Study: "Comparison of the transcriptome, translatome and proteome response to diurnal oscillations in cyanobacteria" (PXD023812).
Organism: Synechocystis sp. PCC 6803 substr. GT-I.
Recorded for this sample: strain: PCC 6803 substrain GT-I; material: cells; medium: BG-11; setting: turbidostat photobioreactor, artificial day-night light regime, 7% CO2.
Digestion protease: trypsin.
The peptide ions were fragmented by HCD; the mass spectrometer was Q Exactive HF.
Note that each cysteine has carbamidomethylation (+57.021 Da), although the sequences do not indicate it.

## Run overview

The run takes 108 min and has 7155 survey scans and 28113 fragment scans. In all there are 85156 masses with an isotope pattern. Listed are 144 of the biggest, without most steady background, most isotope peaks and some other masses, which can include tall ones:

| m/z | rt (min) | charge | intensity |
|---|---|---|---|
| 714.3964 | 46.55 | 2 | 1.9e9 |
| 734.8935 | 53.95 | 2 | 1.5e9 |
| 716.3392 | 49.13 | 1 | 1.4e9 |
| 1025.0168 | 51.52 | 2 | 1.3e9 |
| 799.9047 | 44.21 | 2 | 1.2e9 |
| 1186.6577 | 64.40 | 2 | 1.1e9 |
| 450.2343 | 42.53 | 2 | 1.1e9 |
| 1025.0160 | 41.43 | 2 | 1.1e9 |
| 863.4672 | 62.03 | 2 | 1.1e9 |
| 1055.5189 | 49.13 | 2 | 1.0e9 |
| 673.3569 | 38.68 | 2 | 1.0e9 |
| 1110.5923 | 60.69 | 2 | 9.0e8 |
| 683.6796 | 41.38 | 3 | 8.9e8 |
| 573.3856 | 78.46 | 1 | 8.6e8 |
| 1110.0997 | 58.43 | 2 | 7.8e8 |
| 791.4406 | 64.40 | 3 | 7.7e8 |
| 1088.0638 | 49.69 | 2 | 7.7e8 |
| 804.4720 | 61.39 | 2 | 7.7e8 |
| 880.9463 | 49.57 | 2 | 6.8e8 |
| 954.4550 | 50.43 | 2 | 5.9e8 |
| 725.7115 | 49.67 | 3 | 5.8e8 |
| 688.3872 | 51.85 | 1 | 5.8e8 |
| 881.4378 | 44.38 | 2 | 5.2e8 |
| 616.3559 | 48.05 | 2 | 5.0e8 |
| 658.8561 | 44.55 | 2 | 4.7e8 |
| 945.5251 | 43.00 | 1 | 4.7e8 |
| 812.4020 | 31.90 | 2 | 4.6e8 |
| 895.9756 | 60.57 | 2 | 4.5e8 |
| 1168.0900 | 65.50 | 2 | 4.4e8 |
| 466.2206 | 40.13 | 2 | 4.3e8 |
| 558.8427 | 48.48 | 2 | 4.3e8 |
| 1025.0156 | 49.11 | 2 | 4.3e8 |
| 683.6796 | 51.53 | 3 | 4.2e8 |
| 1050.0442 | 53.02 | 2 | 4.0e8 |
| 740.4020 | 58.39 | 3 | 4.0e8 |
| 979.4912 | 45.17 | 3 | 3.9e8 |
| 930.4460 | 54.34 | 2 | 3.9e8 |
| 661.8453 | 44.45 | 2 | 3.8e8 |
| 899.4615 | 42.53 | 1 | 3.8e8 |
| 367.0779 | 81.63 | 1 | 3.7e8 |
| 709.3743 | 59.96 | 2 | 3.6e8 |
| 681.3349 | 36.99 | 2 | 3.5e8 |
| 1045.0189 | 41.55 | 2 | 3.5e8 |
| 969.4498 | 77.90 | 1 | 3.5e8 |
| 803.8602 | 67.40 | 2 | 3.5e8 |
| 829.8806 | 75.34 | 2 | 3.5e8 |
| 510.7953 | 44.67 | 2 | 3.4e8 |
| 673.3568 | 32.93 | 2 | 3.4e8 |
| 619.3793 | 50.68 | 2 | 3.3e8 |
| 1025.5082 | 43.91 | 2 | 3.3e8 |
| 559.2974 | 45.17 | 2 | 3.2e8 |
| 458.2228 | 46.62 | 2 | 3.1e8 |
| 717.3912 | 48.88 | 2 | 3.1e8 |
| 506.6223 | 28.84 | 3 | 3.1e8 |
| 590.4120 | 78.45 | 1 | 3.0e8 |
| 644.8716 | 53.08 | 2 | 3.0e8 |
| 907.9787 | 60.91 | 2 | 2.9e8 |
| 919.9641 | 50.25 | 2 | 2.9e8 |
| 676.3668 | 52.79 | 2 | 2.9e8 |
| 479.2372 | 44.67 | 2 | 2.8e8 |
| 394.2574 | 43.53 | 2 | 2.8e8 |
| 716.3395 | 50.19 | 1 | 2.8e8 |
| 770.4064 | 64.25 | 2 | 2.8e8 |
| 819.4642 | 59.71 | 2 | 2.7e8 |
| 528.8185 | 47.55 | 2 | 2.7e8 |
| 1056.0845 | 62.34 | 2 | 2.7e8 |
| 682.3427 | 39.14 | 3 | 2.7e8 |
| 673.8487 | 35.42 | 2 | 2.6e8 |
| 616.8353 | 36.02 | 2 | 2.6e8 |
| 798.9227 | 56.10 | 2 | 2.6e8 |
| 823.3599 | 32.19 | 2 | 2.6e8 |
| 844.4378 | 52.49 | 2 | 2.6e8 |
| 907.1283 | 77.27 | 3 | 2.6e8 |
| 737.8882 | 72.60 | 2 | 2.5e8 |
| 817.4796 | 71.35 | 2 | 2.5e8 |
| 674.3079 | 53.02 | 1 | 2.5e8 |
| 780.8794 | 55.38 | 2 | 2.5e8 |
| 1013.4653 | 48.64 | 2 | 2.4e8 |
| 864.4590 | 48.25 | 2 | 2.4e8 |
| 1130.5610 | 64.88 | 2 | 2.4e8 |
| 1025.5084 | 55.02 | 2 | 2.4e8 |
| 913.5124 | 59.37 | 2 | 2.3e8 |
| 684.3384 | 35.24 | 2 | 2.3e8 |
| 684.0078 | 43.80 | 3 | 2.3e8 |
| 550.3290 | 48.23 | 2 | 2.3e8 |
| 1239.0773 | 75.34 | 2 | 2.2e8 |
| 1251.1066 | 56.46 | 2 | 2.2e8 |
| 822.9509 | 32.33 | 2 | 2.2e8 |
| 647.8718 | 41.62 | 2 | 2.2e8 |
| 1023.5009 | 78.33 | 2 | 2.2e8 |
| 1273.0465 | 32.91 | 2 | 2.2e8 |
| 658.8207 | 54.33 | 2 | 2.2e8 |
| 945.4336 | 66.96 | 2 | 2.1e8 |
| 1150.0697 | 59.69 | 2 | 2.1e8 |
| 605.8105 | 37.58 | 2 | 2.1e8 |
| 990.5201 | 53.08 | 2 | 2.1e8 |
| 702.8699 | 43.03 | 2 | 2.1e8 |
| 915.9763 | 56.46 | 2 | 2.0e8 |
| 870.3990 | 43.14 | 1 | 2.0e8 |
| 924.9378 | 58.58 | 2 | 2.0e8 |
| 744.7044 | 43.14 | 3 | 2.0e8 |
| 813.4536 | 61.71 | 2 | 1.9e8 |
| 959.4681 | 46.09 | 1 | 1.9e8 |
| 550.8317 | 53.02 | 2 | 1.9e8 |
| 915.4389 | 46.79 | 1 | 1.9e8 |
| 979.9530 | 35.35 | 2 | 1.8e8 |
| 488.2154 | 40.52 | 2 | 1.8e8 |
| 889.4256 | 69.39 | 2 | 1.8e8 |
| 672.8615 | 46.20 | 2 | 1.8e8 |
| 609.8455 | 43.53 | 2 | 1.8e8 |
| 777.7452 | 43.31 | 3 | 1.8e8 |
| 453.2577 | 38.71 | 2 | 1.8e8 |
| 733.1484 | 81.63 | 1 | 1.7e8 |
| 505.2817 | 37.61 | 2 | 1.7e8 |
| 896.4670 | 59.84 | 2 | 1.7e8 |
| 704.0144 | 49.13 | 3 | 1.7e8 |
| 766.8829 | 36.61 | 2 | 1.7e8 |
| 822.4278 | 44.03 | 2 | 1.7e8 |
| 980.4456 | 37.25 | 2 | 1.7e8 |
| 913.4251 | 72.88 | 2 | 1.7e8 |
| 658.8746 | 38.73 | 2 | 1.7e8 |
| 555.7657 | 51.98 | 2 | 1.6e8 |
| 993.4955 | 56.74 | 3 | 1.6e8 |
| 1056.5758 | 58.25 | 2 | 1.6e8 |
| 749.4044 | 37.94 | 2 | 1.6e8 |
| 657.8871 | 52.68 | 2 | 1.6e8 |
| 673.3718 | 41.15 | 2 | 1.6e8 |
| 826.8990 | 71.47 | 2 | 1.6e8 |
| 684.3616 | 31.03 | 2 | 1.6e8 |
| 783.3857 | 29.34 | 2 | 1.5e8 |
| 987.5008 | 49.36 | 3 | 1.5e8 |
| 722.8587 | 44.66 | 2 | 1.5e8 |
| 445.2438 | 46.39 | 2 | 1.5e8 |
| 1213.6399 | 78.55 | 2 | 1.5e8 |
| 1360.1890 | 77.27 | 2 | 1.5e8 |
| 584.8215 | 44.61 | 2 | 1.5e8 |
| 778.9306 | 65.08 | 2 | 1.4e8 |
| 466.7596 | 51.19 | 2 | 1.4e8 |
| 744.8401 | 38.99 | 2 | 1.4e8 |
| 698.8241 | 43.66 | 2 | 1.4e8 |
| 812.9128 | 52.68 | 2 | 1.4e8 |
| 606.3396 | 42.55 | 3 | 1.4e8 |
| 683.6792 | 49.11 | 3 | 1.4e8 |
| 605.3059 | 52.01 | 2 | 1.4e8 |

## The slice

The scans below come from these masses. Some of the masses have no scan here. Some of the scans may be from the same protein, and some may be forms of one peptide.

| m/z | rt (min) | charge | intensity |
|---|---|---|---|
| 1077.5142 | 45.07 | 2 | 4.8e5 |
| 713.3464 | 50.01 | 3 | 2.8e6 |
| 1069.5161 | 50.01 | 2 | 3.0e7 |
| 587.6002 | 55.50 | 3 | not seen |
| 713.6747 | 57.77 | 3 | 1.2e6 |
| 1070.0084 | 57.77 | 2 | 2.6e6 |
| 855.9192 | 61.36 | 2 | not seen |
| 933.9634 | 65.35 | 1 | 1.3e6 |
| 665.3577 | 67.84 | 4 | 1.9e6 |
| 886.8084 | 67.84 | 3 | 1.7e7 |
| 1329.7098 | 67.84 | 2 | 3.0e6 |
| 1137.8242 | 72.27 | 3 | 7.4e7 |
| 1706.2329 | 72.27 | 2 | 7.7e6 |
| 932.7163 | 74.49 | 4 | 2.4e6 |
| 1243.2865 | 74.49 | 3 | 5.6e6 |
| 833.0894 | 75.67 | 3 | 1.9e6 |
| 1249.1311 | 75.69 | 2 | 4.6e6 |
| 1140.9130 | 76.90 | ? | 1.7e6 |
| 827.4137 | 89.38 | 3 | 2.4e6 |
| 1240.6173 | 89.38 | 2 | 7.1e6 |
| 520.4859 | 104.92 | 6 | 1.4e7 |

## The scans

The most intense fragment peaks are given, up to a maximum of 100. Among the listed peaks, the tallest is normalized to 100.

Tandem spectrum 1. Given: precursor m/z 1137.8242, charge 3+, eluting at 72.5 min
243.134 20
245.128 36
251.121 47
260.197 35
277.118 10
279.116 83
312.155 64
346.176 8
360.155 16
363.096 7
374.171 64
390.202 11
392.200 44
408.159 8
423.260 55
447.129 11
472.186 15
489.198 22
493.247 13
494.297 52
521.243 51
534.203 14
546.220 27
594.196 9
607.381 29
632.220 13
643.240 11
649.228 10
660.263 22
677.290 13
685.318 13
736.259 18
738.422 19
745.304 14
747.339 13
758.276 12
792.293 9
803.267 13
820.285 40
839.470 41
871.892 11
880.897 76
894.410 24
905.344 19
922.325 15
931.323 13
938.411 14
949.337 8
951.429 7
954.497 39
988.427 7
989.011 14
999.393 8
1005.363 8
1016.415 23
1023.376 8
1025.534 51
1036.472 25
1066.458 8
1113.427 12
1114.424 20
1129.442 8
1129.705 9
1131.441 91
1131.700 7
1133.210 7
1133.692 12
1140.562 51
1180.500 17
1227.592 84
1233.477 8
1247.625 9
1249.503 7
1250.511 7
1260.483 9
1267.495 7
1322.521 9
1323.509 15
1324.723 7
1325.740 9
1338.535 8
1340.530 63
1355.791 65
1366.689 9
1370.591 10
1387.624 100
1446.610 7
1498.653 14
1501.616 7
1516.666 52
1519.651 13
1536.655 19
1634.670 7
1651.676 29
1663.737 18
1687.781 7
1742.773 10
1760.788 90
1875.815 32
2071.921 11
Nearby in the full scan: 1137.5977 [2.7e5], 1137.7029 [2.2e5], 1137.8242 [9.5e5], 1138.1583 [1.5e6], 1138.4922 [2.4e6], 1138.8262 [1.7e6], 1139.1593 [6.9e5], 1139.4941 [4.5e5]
Rank 1: MFIEPEFGDNCPVDPFECSDADTMLAYLK
Estimated probability: 99%
Could also be: none
What each peak is: y2 = 260.20, y3 = 423.26, y4 = 494.30, y5 = 607.38, y6 = 738.42, y7 = 839.47, y8 = 954.50, y9 = 1025.53, y10 = 1140.56, y11 = 1227.59, y12 = 1387.62, y13 = 1516.67, y14 = 1663.74, y15 = 1760.79, y15++ = 880.90, y16 = 1875.82, y16++ = 938.41, y18 = 2071.92, y18++ = 1036.47, b2 = 279.12, b3 = 392.20, b4 = 521.24, b6 = 747.34, b7 = 894.41, b8 = 951.43, b9 = 1066.46, b10 = 1180.50, b11 = 1340.53, b13 = 1536.66, b14 = 1651.68, y12-NH3 = 1370.59, y13-H2O = 1498.65, y15-H2O = 1742.77, y15-H2O++ = 871.89, b11-H2O = 1322.52, b11-NH3 = 1323.51, a2 = 251.12, a4 = 493.25, int IE = 243.13, int PF = 245.13, int EF = 277.12, int PVD = 312.16, int DPF = 360.16, int CSD = 363.10, int PEF = 374.17, int FIE = 390.20, int GDNC = 447.13, int CPVD = 472.19, int DPFE = 489.20, int PFEC = 534.20, int PEFGD = 546.22, int PEFGDN = 660.26, int PVDPFE = 685.32, int PFECSD = 736.26

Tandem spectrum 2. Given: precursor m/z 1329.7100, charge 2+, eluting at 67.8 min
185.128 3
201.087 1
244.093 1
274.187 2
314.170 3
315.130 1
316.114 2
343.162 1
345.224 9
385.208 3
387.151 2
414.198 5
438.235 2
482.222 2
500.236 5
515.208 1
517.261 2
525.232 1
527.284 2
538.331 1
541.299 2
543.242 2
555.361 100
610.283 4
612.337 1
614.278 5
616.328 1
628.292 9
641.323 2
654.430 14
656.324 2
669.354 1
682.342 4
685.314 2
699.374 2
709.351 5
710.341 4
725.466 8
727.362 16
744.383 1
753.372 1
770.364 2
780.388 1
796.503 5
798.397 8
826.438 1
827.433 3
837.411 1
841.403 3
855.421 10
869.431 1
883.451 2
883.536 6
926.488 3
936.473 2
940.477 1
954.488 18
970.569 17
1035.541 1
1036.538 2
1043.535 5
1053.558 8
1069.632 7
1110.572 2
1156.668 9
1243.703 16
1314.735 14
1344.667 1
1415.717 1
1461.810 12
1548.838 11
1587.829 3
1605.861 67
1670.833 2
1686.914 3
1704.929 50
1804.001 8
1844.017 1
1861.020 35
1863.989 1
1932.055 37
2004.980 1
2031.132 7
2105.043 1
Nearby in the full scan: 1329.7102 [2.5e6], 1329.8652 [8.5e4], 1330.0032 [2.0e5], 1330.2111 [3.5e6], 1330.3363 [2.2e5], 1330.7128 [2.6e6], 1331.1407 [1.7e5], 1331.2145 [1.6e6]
Rank 1: LAEADQVAGVVGSFASSVSSAAVPIAVR
Estimated probability: 99%
Could also be: none
What each peak is: y2 = 274.19, y3 = 345.22, y5 = 555.36, y6 = 654.43, y7 = 725.47, y8 = 796.50, y9 = 883.54, y10 = 970.57, y11 = 1069.63, y12 = 1156.67, y13 = 1243.70, y14 = 1314.74, y15 = 1461.81, y16 = 1548.84, y17 = 1605.86, y18 = 1704.93, y19 = 1804.00, y20 = 1861.02, y21 = 1932.06, y22 = 2031.13, b2 = 185.13, b3 = 314.17, b4 = 385.21, b5 = 500.24, b6 = 628.29, b7 = 727.36, b8 = 798.40, b9 = 855.42, b10 = 954.49, b11 = 1053.56, b12 = 1110.57, b15 = 1415.72, b22 = 2004.98, y5-NH3 = 538.33, y18-H2O = 1686.91, b5-H2O = 482.22, b6-H2O = 610.28, b7-H2O = 709.35, b7-NH3 = 710.34, b8-H2O = 780.39, b9-H2O = 837.41, b10-H2O = 936.47, b11-H2O = 1035.54, b11-NH3 = 1036.54, b18-H2O = 1670.83, a10 = 926.49, int AE = 201.09, int DQ = 244.09, int ADQ = 315.13, int EAD = 316.11, int DQV = 343.16, int AEAD = 387.15, int ADQV = 414.20

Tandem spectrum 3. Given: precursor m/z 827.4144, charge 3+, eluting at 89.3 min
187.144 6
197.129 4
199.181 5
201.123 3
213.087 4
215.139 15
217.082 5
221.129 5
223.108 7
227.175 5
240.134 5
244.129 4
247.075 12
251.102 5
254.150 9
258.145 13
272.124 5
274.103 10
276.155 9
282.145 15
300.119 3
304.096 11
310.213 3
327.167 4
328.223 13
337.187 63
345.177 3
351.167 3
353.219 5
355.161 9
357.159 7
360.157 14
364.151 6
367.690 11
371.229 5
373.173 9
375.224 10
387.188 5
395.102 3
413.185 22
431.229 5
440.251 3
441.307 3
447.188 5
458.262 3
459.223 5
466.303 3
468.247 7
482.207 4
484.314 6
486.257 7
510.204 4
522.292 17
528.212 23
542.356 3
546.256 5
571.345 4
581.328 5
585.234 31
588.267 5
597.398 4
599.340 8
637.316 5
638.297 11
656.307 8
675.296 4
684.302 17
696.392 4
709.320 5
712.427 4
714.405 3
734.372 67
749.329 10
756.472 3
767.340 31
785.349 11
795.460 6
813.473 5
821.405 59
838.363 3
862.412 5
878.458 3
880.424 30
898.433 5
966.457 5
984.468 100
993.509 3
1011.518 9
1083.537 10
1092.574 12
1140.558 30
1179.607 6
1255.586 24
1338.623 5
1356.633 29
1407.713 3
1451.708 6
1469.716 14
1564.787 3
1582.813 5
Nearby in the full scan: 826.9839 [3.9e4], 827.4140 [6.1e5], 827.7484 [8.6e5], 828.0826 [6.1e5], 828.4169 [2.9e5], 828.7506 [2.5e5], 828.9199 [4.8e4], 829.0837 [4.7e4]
Rank 1: [Gln->pyro-Glu]-QGLMDGVTLLLTDGVYSPDFVEK
Estimated probability: 99%
Could also be: none
What each peak is: y2 = 276.16, y3 = 375.22, y4 = 522.29, y5 = 637.32, y6 = 734.37, y6++ = 367.69, y7 = 821.41, y8 = 984.47, y9 = 1083.54, y10 = 1140.56, y11 = 1255.59, y12 = 1356.63, y13 = 1469.72, y14 = 1582.81, b3 = 282.15, b4 = 413.19, b5 = 528.21, b6 = 585.23, b7 = 684.30, b8 = 785.35, b9 = 898.43, b10 = 1011.52, y2-H2O = 258.15, y8-H2O = 966.46, y12-H2O = 1338.62, y13-H2O = 1451.71, y14-H2O = 1564.79, b5-H2O = 510.20, b8-H2O = 767.34, b9-H2O = 880.42, b10-H2O = 993.51, a3 = 254.15, a7 = 656.31, int TL-CO = 187.14, int TL-H2O = 197.13, int LL-CO = 199.18, int VT = 201.12, int PD = 213.09, int TL = 215.14, int TD = 217.08, int YS-CO = 223.11, int LL = 227.18, int MD = 247.08, int YS = 251.10, int DGV = 272.12, int TDG = 274.10, int SPD = 300.12, int MDG = 304.10, int TLL-H2O = 310.21, int TLL = 328.22, int LMD = 360.16, int GVTL = 371.23, int DGVT = 373.17, int LTDG = 387.19, int TLLL = 441.31, int SPDF = 447.19, int PDFV = 459.22, int PDFVE = 588.27

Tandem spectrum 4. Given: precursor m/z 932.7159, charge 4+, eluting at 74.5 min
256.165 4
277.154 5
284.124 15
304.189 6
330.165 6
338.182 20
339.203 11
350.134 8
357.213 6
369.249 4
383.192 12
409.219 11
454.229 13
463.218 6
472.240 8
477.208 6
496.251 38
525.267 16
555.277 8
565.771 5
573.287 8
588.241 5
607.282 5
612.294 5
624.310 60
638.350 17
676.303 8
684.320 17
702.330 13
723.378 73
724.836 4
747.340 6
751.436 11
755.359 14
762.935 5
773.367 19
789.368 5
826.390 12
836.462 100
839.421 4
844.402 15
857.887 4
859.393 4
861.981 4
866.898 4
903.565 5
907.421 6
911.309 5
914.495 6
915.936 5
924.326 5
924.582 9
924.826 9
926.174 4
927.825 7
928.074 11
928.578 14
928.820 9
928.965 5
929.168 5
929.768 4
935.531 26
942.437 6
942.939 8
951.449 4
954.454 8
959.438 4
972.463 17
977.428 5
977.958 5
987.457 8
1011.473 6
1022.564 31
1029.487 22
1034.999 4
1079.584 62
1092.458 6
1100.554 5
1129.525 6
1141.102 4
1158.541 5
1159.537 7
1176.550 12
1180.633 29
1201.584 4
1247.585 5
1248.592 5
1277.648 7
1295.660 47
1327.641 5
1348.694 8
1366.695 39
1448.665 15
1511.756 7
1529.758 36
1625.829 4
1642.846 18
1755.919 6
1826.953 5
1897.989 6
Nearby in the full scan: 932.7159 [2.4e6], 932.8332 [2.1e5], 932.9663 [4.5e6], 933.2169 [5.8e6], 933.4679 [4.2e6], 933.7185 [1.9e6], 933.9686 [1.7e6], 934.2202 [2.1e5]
Rank 1: AATLDTEAAQGFANSPDAVAAILYADTGSVLVQSAYR
Estimated probability: 99%
Could also be: none
What each peak is: y2 = 338.18, y3 = 409.22, y4 = 496.25, y5 = 624.31, y6 = 723.38, y7 = 836.46, y8 = 935.53, y9 = 1022.56, y10 = 1079.58, y11 = 1180.63, y12 = 1295.66, y13 = 1366.70, y14 = 1529.76, y15 = 1642.85, y16 = 1755.92, y17 = 1826.95, y18 = 1897.99, b4 = 357.21, b5 = 472.24, b6 = 573.29, b7 = 702.33, b8 = 773.37, b9 = 844.40, b10 = 972.46, b11 = 1029.49, b12 = 1176.55, b13 = 1247.59, b15 = 1448.67, y5-NH3 = 607.28, y12-H2O = 1277.65, y13-H2O = 1348.69, y14-H2O = 1511.76, y15-NH3 = 1625.83, b4-H2O = 339.20, b5-H2O = 454.23, b6-H2O = 555.28, b7-H2O = 684.32, b8-H2O = 755.36, b9-H2O = 826.39, b10-H2O = 954.45, b11-H2O = 1011.47, b12-H2O = 1158.54, int AAI = 256.17, int LY = 277.15, int PDA = 284.12, int TLD = 330.17, int YAD = 350.13, int AAIL = 369.25, int PDAV = 383.19, int LYAD = 463.22, int PDAVAA = 525.27, b13 M+1 = 1248.59

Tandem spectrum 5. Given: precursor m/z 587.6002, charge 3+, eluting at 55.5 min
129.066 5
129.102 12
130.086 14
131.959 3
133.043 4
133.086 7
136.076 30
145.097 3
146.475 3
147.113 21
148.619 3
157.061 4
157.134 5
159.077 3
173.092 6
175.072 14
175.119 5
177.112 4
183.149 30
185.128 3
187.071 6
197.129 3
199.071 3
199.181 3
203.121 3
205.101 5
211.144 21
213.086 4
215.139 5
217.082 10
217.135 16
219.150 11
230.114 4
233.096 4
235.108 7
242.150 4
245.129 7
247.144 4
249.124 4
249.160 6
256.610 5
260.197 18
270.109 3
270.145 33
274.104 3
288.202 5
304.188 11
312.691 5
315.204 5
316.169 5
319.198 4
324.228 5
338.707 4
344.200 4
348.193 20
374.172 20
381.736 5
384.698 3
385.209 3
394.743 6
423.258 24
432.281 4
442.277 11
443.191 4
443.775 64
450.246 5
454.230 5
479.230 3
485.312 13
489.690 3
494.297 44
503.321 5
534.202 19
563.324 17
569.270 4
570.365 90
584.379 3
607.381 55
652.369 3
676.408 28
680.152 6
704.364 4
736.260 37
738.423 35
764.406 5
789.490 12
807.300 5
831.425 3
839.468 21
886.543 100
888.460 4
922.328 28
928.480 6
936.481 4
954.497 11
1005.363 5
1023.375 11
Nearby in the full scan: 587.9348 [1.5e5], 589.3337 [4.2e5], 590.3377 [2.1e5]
Relative to scan 1, the neutral mass is about 1650.67 Da lighter. Shared peaks include that scan's y2, y3, y4, y5, y6, y7 and y8.
Rank 1: PFECSDADTMLAYLK
Estimated probability: 99%
Could also be: none
What each peak is: y1 = 147.11, y2 = 260.20, y3 = 423.26, y4 = 494.30, y5 = 607.38, y6 = 738.42, y7 = 839.47, y8 = 954.50, b2 = 245.13, b3 = 374.17, b4 = 534.20, b6 = 736.26, b7 = 807.30, b8 = 922.33, b9 = 1023.38, y1-H2O = 129.10, y1-NH3 = 130.09, y8-H2O = 936.48, b9-H2O = 1005.36, a2 = 217.14, int SDA = 274.10, int MLA = 316.17, int LAY = 348.19, int MLAY = 479.23, immonium C(cam) = 133.04, immonium Y = 136.08

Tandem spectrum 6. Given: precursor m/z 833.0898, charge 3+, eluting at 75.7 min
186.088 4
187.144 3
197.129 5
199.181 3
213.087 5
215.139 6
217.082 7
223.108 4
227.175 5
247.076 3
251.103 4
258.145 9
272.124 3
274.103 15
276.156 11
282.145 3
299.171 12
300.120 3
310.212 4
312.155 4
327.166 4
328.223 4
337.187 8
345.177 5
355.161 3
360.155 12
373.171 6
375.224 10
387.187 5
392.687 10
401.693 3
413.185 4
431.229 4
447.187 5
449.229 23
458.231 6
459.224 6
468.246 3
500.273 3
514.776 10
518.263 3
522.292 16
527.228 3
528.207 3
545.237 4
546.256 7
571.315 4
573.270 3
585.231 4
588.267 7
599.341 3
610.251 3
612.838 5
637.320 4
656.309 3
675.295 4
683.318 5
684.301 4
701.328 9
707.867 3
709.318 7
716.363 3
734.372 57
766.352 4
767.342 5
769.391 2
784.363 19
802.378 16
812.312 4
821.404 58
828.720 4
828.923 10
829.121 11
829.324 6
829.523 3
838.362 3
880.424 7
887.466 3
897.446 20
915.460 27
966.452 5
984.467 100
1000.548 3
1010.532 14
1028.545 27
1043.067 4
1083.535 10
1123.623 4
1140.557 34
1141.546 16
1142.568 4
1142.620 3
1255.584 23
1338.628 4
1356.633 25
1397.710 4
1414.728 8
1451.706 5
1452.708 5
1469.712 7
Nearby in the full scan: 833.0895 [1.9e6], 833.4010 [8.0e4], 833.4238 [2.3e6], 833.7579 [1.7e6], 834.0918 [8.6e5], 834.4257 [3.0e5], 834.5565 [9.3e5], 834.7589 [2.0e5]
Relative to scan 3, the neutral mass is about 17.03 Da heavier. Recurring here: scan 3's y6, y7, y8, y9, y10, y11, y12 and y13. Shifted by that mass: that scan's b3 to 299.17, b5 to 545.24, b7 to 701.33, b8 to 802.38, b9 to 915.46.
Rank 1: QGLMDGVTLLLTDGVYSPDFVEK
Estimated probability: 99%
Could also be: none
What each peak is: y2 = 276.16, y3 = 375.22, y4 = 522.29, y5 = 637.32, y6 = 734.37, y7 = 821.40, y8 = 984.47, y9 = 1083.54, y10 = 1140.56, y11 = 1255.58, y12 = 1356.63, y13 = 1469.71, b2 = 186.09, b3 = 299.17, b5 = 545.24, b7 = 701.33, b8 = 802.38, b9 = 915.46, b10 = 1028.55, b14 = 1414.73, y2-H2O = 258.15, y6-H2O = 716.36, y8-H2O = 966.45, y12-H2O = 1338.63, y13-H2O = 1451.71, b3-NH3 = 282.15, b4-NH3 = 413.19, b5-H2O = 527.23, b5-NH3 = 528.21, b6-NH3 = 585.23, b7-H2O = 683.32, b7-NH3 = 684.30, b8-H2O = 784.36, b9-H2O = 897.45, b10-H2O = 1010.53, b11-H2O = 1123.62, b14-NH3 = 1397.71, a9 = 887.47, a10 = 1000.55, int TL-CO = 187.14, int TL-H2O = 197.13, int LL-CO = 199.18, int PD = 213.09, int TL = 215.14, int TD = 217.08, int YS-CO = 223.11, int LL = 227.18, int MD = 247.08, int YS = 251.10, int DGV = 272.12, int TDG = 274.10, int SPD = 300.12, int TLL-H2O = 310.21, int TLL = 328.22, int PDF = 360.16, int DGVT = 373.17, int LTDG = 387.19, int SPDF = 447.19, int PDFV = 459.22, int PDFVE = 588.27, y13-H2O M+1 = 1452.71

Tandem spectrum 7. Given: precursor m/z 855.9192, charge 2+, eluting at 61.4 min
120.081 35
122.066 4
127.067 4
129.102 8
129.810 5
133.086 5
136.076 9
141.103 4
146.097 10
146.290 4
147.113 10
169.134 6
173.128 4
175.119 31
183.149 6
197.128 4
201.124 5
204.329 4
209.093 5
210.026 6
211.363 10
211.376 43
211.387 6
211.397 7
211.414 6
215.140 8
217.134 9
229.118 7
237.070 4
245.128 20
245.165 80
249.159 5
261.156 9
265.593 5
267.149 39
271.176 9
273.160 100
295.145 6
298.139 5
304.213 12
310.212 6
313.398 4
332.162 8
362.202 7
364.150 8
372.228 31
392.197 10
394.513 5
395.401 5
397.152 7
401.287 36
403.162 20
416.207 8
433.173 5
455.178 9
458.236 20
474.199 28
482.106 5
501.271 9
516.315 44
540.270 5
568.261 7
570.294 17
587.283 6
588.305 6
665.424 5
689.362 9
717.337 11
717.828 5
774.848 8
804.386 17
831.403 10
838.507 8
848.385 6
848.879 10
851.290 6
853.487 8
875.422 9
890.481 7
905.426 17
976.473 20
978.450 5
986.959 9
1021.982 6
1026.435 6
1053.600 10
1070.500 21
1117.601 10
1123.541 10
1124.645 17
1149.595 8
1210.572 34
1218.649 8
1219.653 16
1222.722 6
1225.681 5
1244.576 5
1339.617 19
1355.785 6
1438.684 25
Rank 1: [Delta:H(2)C(2)]-VFVESFTADGGNVTNK
Estimated probability: 80%
Could also be: none
What each peak is: y1 = 147.11, y2 = 261.16, y3 = 362.20, y7 = 689.36, y8 = 804.39, y9 = 875.42, y10 = 976.47, y11 = 1123.54, y12 = 1210.57, y13 = 1339.62, y14 = 1438.68, b2 = 273.16, b3 = 372.23, b4 = 501.27, b5 = 588.31, y1-H2O = 129.10, b5-H2O = 570.29, a2 = 245.17, int ESF = 364.15, immonium F = 120.08

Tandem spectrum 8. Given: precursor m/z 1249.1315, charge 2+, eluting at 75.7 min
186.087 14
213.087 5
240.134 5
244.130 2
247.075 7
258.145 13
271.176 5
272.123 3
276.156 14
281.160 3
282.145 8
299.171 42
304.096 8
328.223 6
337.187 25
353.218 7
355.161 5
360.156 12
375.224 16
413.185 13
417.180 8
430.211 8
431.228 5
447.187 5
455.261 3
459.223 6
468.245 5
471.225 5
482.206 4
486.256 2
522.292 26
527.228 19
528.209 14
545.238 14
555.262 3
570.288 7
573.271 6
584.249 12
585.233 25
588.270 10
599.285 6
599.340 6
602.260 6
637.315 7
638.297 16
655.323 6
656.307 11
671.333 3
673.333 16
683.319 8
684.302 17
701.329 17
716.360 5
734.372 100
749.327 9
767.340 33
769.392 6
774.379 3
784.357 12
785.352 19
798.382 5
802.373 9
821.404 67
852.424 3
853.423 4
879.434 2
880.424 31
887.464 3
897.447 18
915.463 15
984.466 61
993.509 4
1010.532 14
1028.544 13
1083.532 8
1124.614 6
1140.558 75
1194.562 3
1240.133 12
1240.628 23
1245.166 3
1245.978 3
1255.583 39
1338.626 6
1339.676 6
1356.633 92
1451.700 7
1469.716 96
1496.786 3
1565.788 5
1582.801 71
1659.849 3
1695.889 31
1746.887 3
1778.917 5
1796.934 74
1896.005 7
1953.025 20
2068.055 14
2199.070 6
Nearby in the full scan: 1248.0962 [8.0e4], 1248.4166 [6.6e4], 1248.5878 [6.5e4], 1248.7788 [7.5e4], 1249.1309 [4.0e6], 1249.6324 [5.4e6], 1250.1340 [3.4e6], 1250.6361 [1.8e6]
Same neutral mass as scan 6, at another charge and at about the same time. Shared peaks include scan 6's y6, y7, y8, y9, y10, y11, y12 and y13.
Rank 1: QGLMDGVTLLLTDGVYSPDFVEK
Estimated probability: 99%
Could also be: none
What each peak is: y2 = 276.16, y3 = 375.22, y4 = 522.29, y5 = 637.32, y6 = 734.37, y7 = 821.40, y8 = 984.47, y9 = 1083.53, y10 = 1140.56, y11 = 1255.58, y12 = 1356.63, y13 = 1469.72, y14 = 1582.80, y15 = 1695.89, y16 = 1796.93, y17 = 1896.01, y18 = 1953.03, y19 = 2068.06, b2 = 186.09, b3 = 299.17, b4 = 430.21, b5 = 545.24, b6 = 602.26, b7 = 701.33, b8 = 802.37, b9 = 915.46, b10 = 1028.54, y2-H2O = 258.15, y6-H2O = 716.36, y12-H2O = 1338.63, y13-H2O = 1451.70, y16-H2O = 1778.92, b3-H2O = 281.16, b3-NH3 = 282.15, b4-NH3 = 413.19, b5-H2O = 527.23, b5-NH3 = 528.21, b6-H2O = 584.25, b6-NH3 = 585.23, b7-H2O = 683.32, b7-NH3 = 684.30, b8-NH3 = 785.35, b9-H2O = 897.45, b10-H2O = 1010.53, a3 = 271.18, a7 = 673.33, a8 = 774.38, a9 = 887.46, precursor-H2O++ = 1240.13, precursor-NH3++ = 1240.63, int PD = 213.09, int MD = 247.08, int DGV = 272.12, int MDG = 304.10, int TLL = 328.22, int LMD = 360.16, int GLMD = 417.18, int SPDF = 447.19, int PDFV = 459.22, int PDFVE = 588.27

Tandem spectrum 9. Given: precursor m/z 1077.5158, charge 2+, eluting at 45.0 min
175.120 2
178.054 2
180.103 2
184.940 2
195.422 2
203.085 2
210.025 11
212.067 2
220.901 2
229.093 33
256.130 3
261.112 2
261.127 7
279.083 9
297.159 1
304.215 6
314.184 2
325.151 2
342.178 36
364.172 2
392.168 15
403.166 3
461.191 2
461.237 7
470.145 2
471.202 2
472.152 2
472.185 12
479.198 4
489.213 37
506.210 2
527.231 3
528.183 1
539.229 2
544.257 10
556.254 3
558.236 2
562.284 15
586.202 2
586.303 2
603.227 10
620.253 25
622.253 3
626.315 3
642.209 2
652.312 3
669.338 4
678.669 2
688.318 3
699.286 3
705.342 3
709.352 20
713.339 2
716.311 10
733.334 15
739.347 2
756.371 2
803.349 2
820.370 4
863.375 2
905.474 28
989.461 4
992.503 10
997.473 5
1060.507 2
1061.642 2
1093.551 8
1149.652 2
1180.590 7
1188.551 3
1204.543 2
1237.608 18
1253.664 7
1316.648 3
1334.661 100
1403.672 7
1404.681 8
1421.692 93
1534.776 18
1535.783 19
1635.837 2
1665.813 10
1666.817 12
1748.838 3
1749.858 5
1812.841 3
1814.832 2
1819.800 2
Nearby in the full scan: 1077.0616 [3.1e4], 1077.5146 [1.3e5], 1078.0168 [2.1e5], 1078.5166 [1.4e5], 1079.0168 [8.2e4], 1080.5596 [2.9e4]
Rank 1: NNIM[Oxidation]MISPGSTSPVFTDQAK
Estimated probability: 99%
Could also be: none
What each peak is: y4 = 461.24, y5 = 562.28, y6 = 709.35, y8 = 905.47, y9 = 992.50, y10 = 1093.55, y11 = 1180.59, y12 = 1237.61, y13 = 1334.66, y14 = 1421.69, y15 = 1534.78, y16 = 1665.81, y17 = 1812.84, b2 = 229.09, b3 = 342.18, b4 = 489.21, b5 = 620.25, b6 = 733.33, b7 = 820.37, y13-H2O = 1316.65, y14-H2O = 1403.67, b2-NH3 = 212.07, b3-NH3 = 325.15, b4-H2O = 471.20, b4-NH3 = 472.19, b5-CH4SO = 556.25, b5-NH3 = 603.23, b6-CH4SO = 669.34, b6-NH3 = 716.31, b7-CH4SO = 756.37, b7-NH3 = 803.35, b10-CH4SO = 997.47, a3 = 314.18, a6 = 705.34, int IM[Oxidation] = 261.13, int M[Oxidation]M = 279.08, int IM[Oxidation]M = 392.17, int M[Oxidation]MIS = 479.20, int NIM[Oxidation]M = 506.21, y14-H2O M+1 = 1404.68, y15 M+1 = 1535.78, y16 M+1 = 1666.82

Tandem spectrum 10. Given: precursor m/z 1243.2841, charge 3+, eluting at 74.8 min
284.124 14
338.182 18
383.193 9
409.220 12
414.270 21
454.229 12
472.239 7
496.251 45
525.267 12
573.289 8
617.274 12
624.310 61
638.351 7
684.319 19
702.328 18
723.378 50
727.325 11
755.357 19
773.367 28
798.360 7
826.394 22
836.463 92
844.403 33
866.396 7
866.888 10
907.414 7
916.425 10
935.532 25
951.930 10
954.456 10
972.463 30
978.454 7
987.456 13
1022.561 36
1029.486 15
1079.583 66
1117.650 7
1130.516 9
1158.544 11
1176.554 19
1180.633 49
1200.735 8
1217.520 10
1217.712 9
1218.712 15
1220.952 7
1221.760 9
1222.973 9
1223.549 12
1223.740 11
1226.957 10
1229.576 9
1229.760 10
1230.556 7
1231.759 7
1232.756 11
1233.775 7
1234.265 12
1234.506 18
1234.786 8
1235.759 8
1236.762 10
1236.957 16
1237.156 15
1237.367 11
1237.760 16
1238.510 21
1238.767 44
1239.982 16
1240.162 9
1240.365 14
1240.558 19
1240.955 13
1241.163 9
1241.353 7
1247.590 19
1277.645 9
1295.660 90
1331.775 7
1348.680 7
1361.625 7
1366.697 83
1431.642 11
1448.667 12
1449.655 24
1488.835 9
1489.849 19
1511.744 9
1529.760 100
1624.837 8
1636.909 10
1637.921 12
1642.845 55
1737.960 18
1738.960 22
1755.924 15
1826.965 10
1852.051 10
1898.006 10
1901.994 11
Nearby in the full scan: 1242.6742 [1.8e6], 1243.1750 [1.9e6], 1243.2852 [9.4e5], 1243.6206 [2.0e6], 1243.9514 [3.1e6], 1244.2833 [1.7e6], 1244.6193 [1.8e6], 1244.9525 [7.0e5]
Same neutral mass as scan 4, in a different charge state and at about the same time. The peaks in common include that scan's y11, y12, y13, y14, y15, y16, y17 and y18.
Rank 1: AATLDTEAAQGFANSPDAVAAILYADTGSVLVQSAYR
Estimated probability: 99%
Could also be: none
What each peak is: y2 = 338.18, y3 = 409.22, y4 = 496.25, y5 = 624.31, y6 = 723.38, y7 = 836.46, y8 = 935.53, y9 = 1022.56, y10 = 1079.58, y11 = 1180.63, y12 = 1295.66, y13 = 1366.70, y14 = 1529.76, y15 = 1642.85, y16 = 1755.92, y17 = 1826.97, y18 = 1898.01, b5 = 472.24, b6 = 573.29, b7 = 702.33, b8 = 773.37, b9 = 844.40, b10 = 972.46, b11 = 1029.49, b12 = 1176.55, b13 = 1247.59, b14 = 1361.63, b15 = 1448.67, y12-H2O = 1277.65, y13-H2O = 1348.68, y14-H2O = 1511.74, y15-H2O = 1624.84, b5-H2O = 454.23, b7-H2O = 684.32, b8-H2O = 755.36, b9-H2O = 826.39, b10-H2O = 954.46, b12-H2O = 1158.54, b13-H2O = 1229.58, b13-NH3 = 1230.56, b15-NH3 = 1431.64, int PDA = 284.12, int PDAV = 383.19, int PDAVAA = 525.27

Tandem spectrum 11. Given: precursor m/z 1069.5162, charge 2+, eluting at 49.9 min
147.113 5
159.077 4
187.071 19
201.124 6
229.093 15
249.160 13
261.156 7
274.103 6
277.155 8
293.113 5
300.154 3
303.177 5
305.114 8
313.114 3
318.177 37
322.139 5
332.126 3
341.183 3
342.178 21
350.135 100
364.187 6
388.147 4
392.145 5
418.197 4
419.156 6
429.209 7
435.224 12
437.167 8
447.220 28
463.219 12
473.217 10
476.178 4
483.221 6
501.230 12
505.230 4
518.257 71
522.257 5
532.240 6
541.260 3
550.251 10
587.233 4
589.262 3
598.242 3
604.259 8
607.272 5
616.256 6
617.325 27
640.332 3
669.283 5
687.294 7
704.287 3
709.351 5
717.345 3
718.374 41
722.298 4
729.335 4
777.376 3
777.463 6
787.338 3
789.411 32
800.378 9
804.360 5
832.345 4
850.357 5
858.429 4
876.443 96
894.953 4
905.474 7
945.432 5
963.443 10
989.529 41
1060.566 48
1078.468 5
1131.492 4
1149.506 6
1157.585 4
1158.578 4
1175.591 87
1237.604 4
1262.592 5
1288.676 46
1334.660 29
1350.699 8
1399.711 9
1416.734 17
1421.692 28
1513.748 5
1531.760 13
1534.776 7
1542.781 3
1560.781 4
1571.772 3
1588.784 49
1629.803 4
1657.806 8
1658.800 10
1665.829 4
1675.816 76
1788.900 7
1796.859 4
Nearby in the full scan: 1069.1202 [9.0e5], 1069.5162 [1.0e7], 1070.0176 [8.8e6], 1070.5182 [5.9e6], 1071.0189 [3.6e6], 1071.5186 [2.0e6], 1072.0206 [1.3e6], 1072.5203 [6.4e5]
Against scan 9, the neutral mass is about 16.00 Da lighter. The peaks in common include scan 9's b3, y6, y8, y12, y13, y14, y15 and y16. Shifted by that mass: that scan's b4 to 473.22, b5 to 604.26, b6 to 717.35, y17 to 1796.86.
Rank 1: NNIMMISPGSTSPVFTDQAK
Estimated probability: 90%
Could also be: none
What each peak is: y1 = 147.11, y6 = 709.35, y8 = 905.47, y12 = 1237.60, y13 = 1334.66, y14 = 1421.69, y15 = 1534.78, y16 = 1665.83, y17 = 1796.86, b2 = 229.09, b3 = 342.18, b4 = 473.22, b5 = 604.26, b6 = 717.35, y2-NH3 = 201.12, b5-NH3 = 587.23

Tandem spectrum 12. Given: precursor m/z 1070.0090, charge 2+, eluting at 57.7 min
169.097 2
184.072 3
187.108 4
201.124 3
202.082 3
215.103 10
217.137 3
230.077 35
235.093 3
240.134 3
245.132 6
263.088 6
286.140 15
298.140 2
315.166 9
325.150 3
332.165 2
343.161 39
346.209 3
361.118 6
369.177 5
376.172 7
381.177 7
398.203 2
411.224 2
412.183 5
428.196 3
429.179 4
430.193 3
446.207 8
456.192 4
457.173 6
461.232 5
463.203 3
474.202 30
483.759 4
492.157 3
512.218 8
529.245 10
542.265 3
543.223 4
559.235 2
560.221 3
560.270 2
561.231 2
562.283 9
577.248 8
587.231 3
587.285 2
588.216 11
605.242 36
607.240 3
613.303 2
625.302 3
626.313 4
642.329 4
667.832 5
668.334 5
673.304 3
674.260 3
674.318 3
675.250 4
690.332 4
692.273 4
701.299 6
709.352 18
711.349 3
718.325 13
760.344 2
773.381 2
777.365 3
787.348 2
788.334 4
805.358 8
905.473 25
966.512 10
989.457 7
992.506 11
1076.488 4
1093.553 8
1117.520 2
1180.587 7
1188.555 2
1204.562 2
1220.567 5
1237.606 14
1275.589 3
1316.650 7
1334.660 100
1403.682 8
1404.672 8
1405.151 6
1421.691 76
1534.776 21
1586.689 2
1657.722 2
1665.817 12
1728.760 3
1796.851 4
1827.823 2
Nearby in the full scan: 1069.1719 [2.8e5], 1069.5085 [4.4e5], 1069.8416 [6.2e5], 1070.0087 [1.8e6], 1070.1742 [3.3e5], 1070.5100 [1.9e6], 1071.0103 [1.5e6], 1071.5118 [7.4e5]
Compared with scan 11, the neutral mass is about 0.99 Da heavier. The peaks in common include that scan's y6, y8, y12, y13, y14, y15, y16 and y17. Moved by the same mass: that scan's b2 to 230.08, b3 to 343.16, b4 to 474.20, b5 to 605.24, b6 to 718.33.
Rank 1: NN[Deamidated]IMMISPGSTSPVFTDQAK
Estimated probability: 95%
Could also be: none
What each peak is: y3 = 346.21, y4 = 461.23, y5 = 562.28, y6 = 709.35, y8 = 905.47, y9 = 992.51, y10 = 1093.55, y11 = 1180.59, y12 = 1237.61, y13 = 1334.66, y13++ = 667.83, y14 = 1421.69, y14++ = 711.35, y15 = 1534.78, y16 = 1665.82, y17 = 1796.85, b2 = 230.08, b3 = 343.16, b4 = 474.20, b5 = 605.24, b6 = 718.33, b7 = 805.36, y2-NH3 = 201.12, y13-H2O = 1316.65, y14-H2O = 1403.68, y14-NH3 = 1404.67, b3-H2O = 325.15, b4-H2O = 456.19, b4-NH3 = 457.17, b5-H2O = 587.23, b5-NH3 = 588.22, b6-NH3 = 701.30, b7-H2O = 787.35, b7-NH3 = 788.33, a2 = 202.08, a3 = 315.17, a4 = 446.21, a5 = 577.25, a6 = 690.33, a7 = 777.37, int IM-CO = 217.14, int MM-CO = 235.09, int IM = 245.13, int MM = 263.09, int TSP = 286.14, int MIS = 332.17, int IMM = 376.17, int PGSTS = 430.19, int MMIS = 463.20, int PVFTD = 560.27, y13++ M+1 = 668.33

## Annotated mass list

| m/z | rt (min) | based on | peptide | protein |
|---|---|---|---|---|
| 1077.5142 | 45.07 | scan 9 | NNIM[Oxidation]MISPGSTSPVFTDQAK | natB |
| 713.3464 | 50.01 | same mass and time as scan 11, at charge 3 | NNIMMISPGSTSPVFTDQAK | natB |
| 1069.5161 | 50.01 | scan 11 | NNIMMISPGSTSPVFTDQAK | natB |
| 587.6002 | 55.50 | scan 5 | PFECSDADTMLAYLK | sll1621 |
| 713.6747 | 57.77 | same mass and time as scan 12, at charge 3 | NN[Deamidated]IMMISPGSTSPVFTDQAK | natB |
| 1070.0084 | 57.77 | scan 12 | NN[Deamidated]IMMISPGSTSPVFTDQAK | natB |
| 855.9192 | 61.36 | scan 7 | [Delta:H(2)C(2)]-VFVESFTADGGNVTNK (uncertain) | natB, if the peptide is right |
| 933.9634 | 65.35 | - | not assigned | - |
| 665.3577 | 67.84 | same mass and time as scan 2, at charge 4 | LAEADQVAGVVGSFASSVSSAAVPIAVR | natB |
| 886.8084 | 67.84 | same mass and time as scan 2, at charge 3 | LAEADQVAGVVGSFASSVSSAAVPIAVR | natB |
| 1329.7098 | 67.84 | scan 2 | LAEADQVAGVVGSFASSVSSAAVPIAVR | natB |
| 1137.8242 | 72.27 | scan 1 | MFIEPEFGDNCPVDPFECSDADTMLAYLK | sll1621 |
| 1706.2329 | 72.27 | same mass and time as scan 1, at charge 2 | MFIEPEFGDNCPVDPFECSDADTMLAYLK | sll1621 |
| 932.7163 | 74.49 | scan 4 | AATLDTEAAQGFANSPDAVAAILYADTGSVLVQSAYR | natB |
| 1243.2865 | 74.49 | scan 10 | AATLDTEAAQGFANSPDAVAAILYADTGSVLVQSAYR | natB |
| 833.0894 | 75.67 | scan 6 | QGLMDGVTLLLTDGVYSPDFVEK | natB |
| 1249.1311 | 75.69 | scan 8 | QGLMDGVTLLLTDGVYSPDFVEK | natB |
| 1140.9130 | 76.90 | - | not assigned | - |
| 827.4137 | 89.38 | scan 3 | [Gln->pyro-Glu]-QGLMDGVTLLLTDGVYSPDFVEK | natB |
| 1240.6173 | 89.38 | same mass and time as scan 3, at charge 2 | [Gln->pyro-Glu]-QGLMDGVTLLLTDGVYSPDFVEK | natB |
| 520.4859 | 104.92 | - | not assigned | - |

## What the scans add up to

- Scans 1 and 5: 2 peptides of Peroxiredoxin sll1621 (sll1621, P73728). These scans cover residues 145-173 of its 189 residues.
- Scans 2, 3, 4, 6, 8, 9, 10, 11 and 12: 4 peptides of Periplasmic binding protein of ABC transporter for natural amino acids (natB, Q55387). These scans cover residues 127-174 and 249-308 of its 454 residues. Scan 7 may belong here too.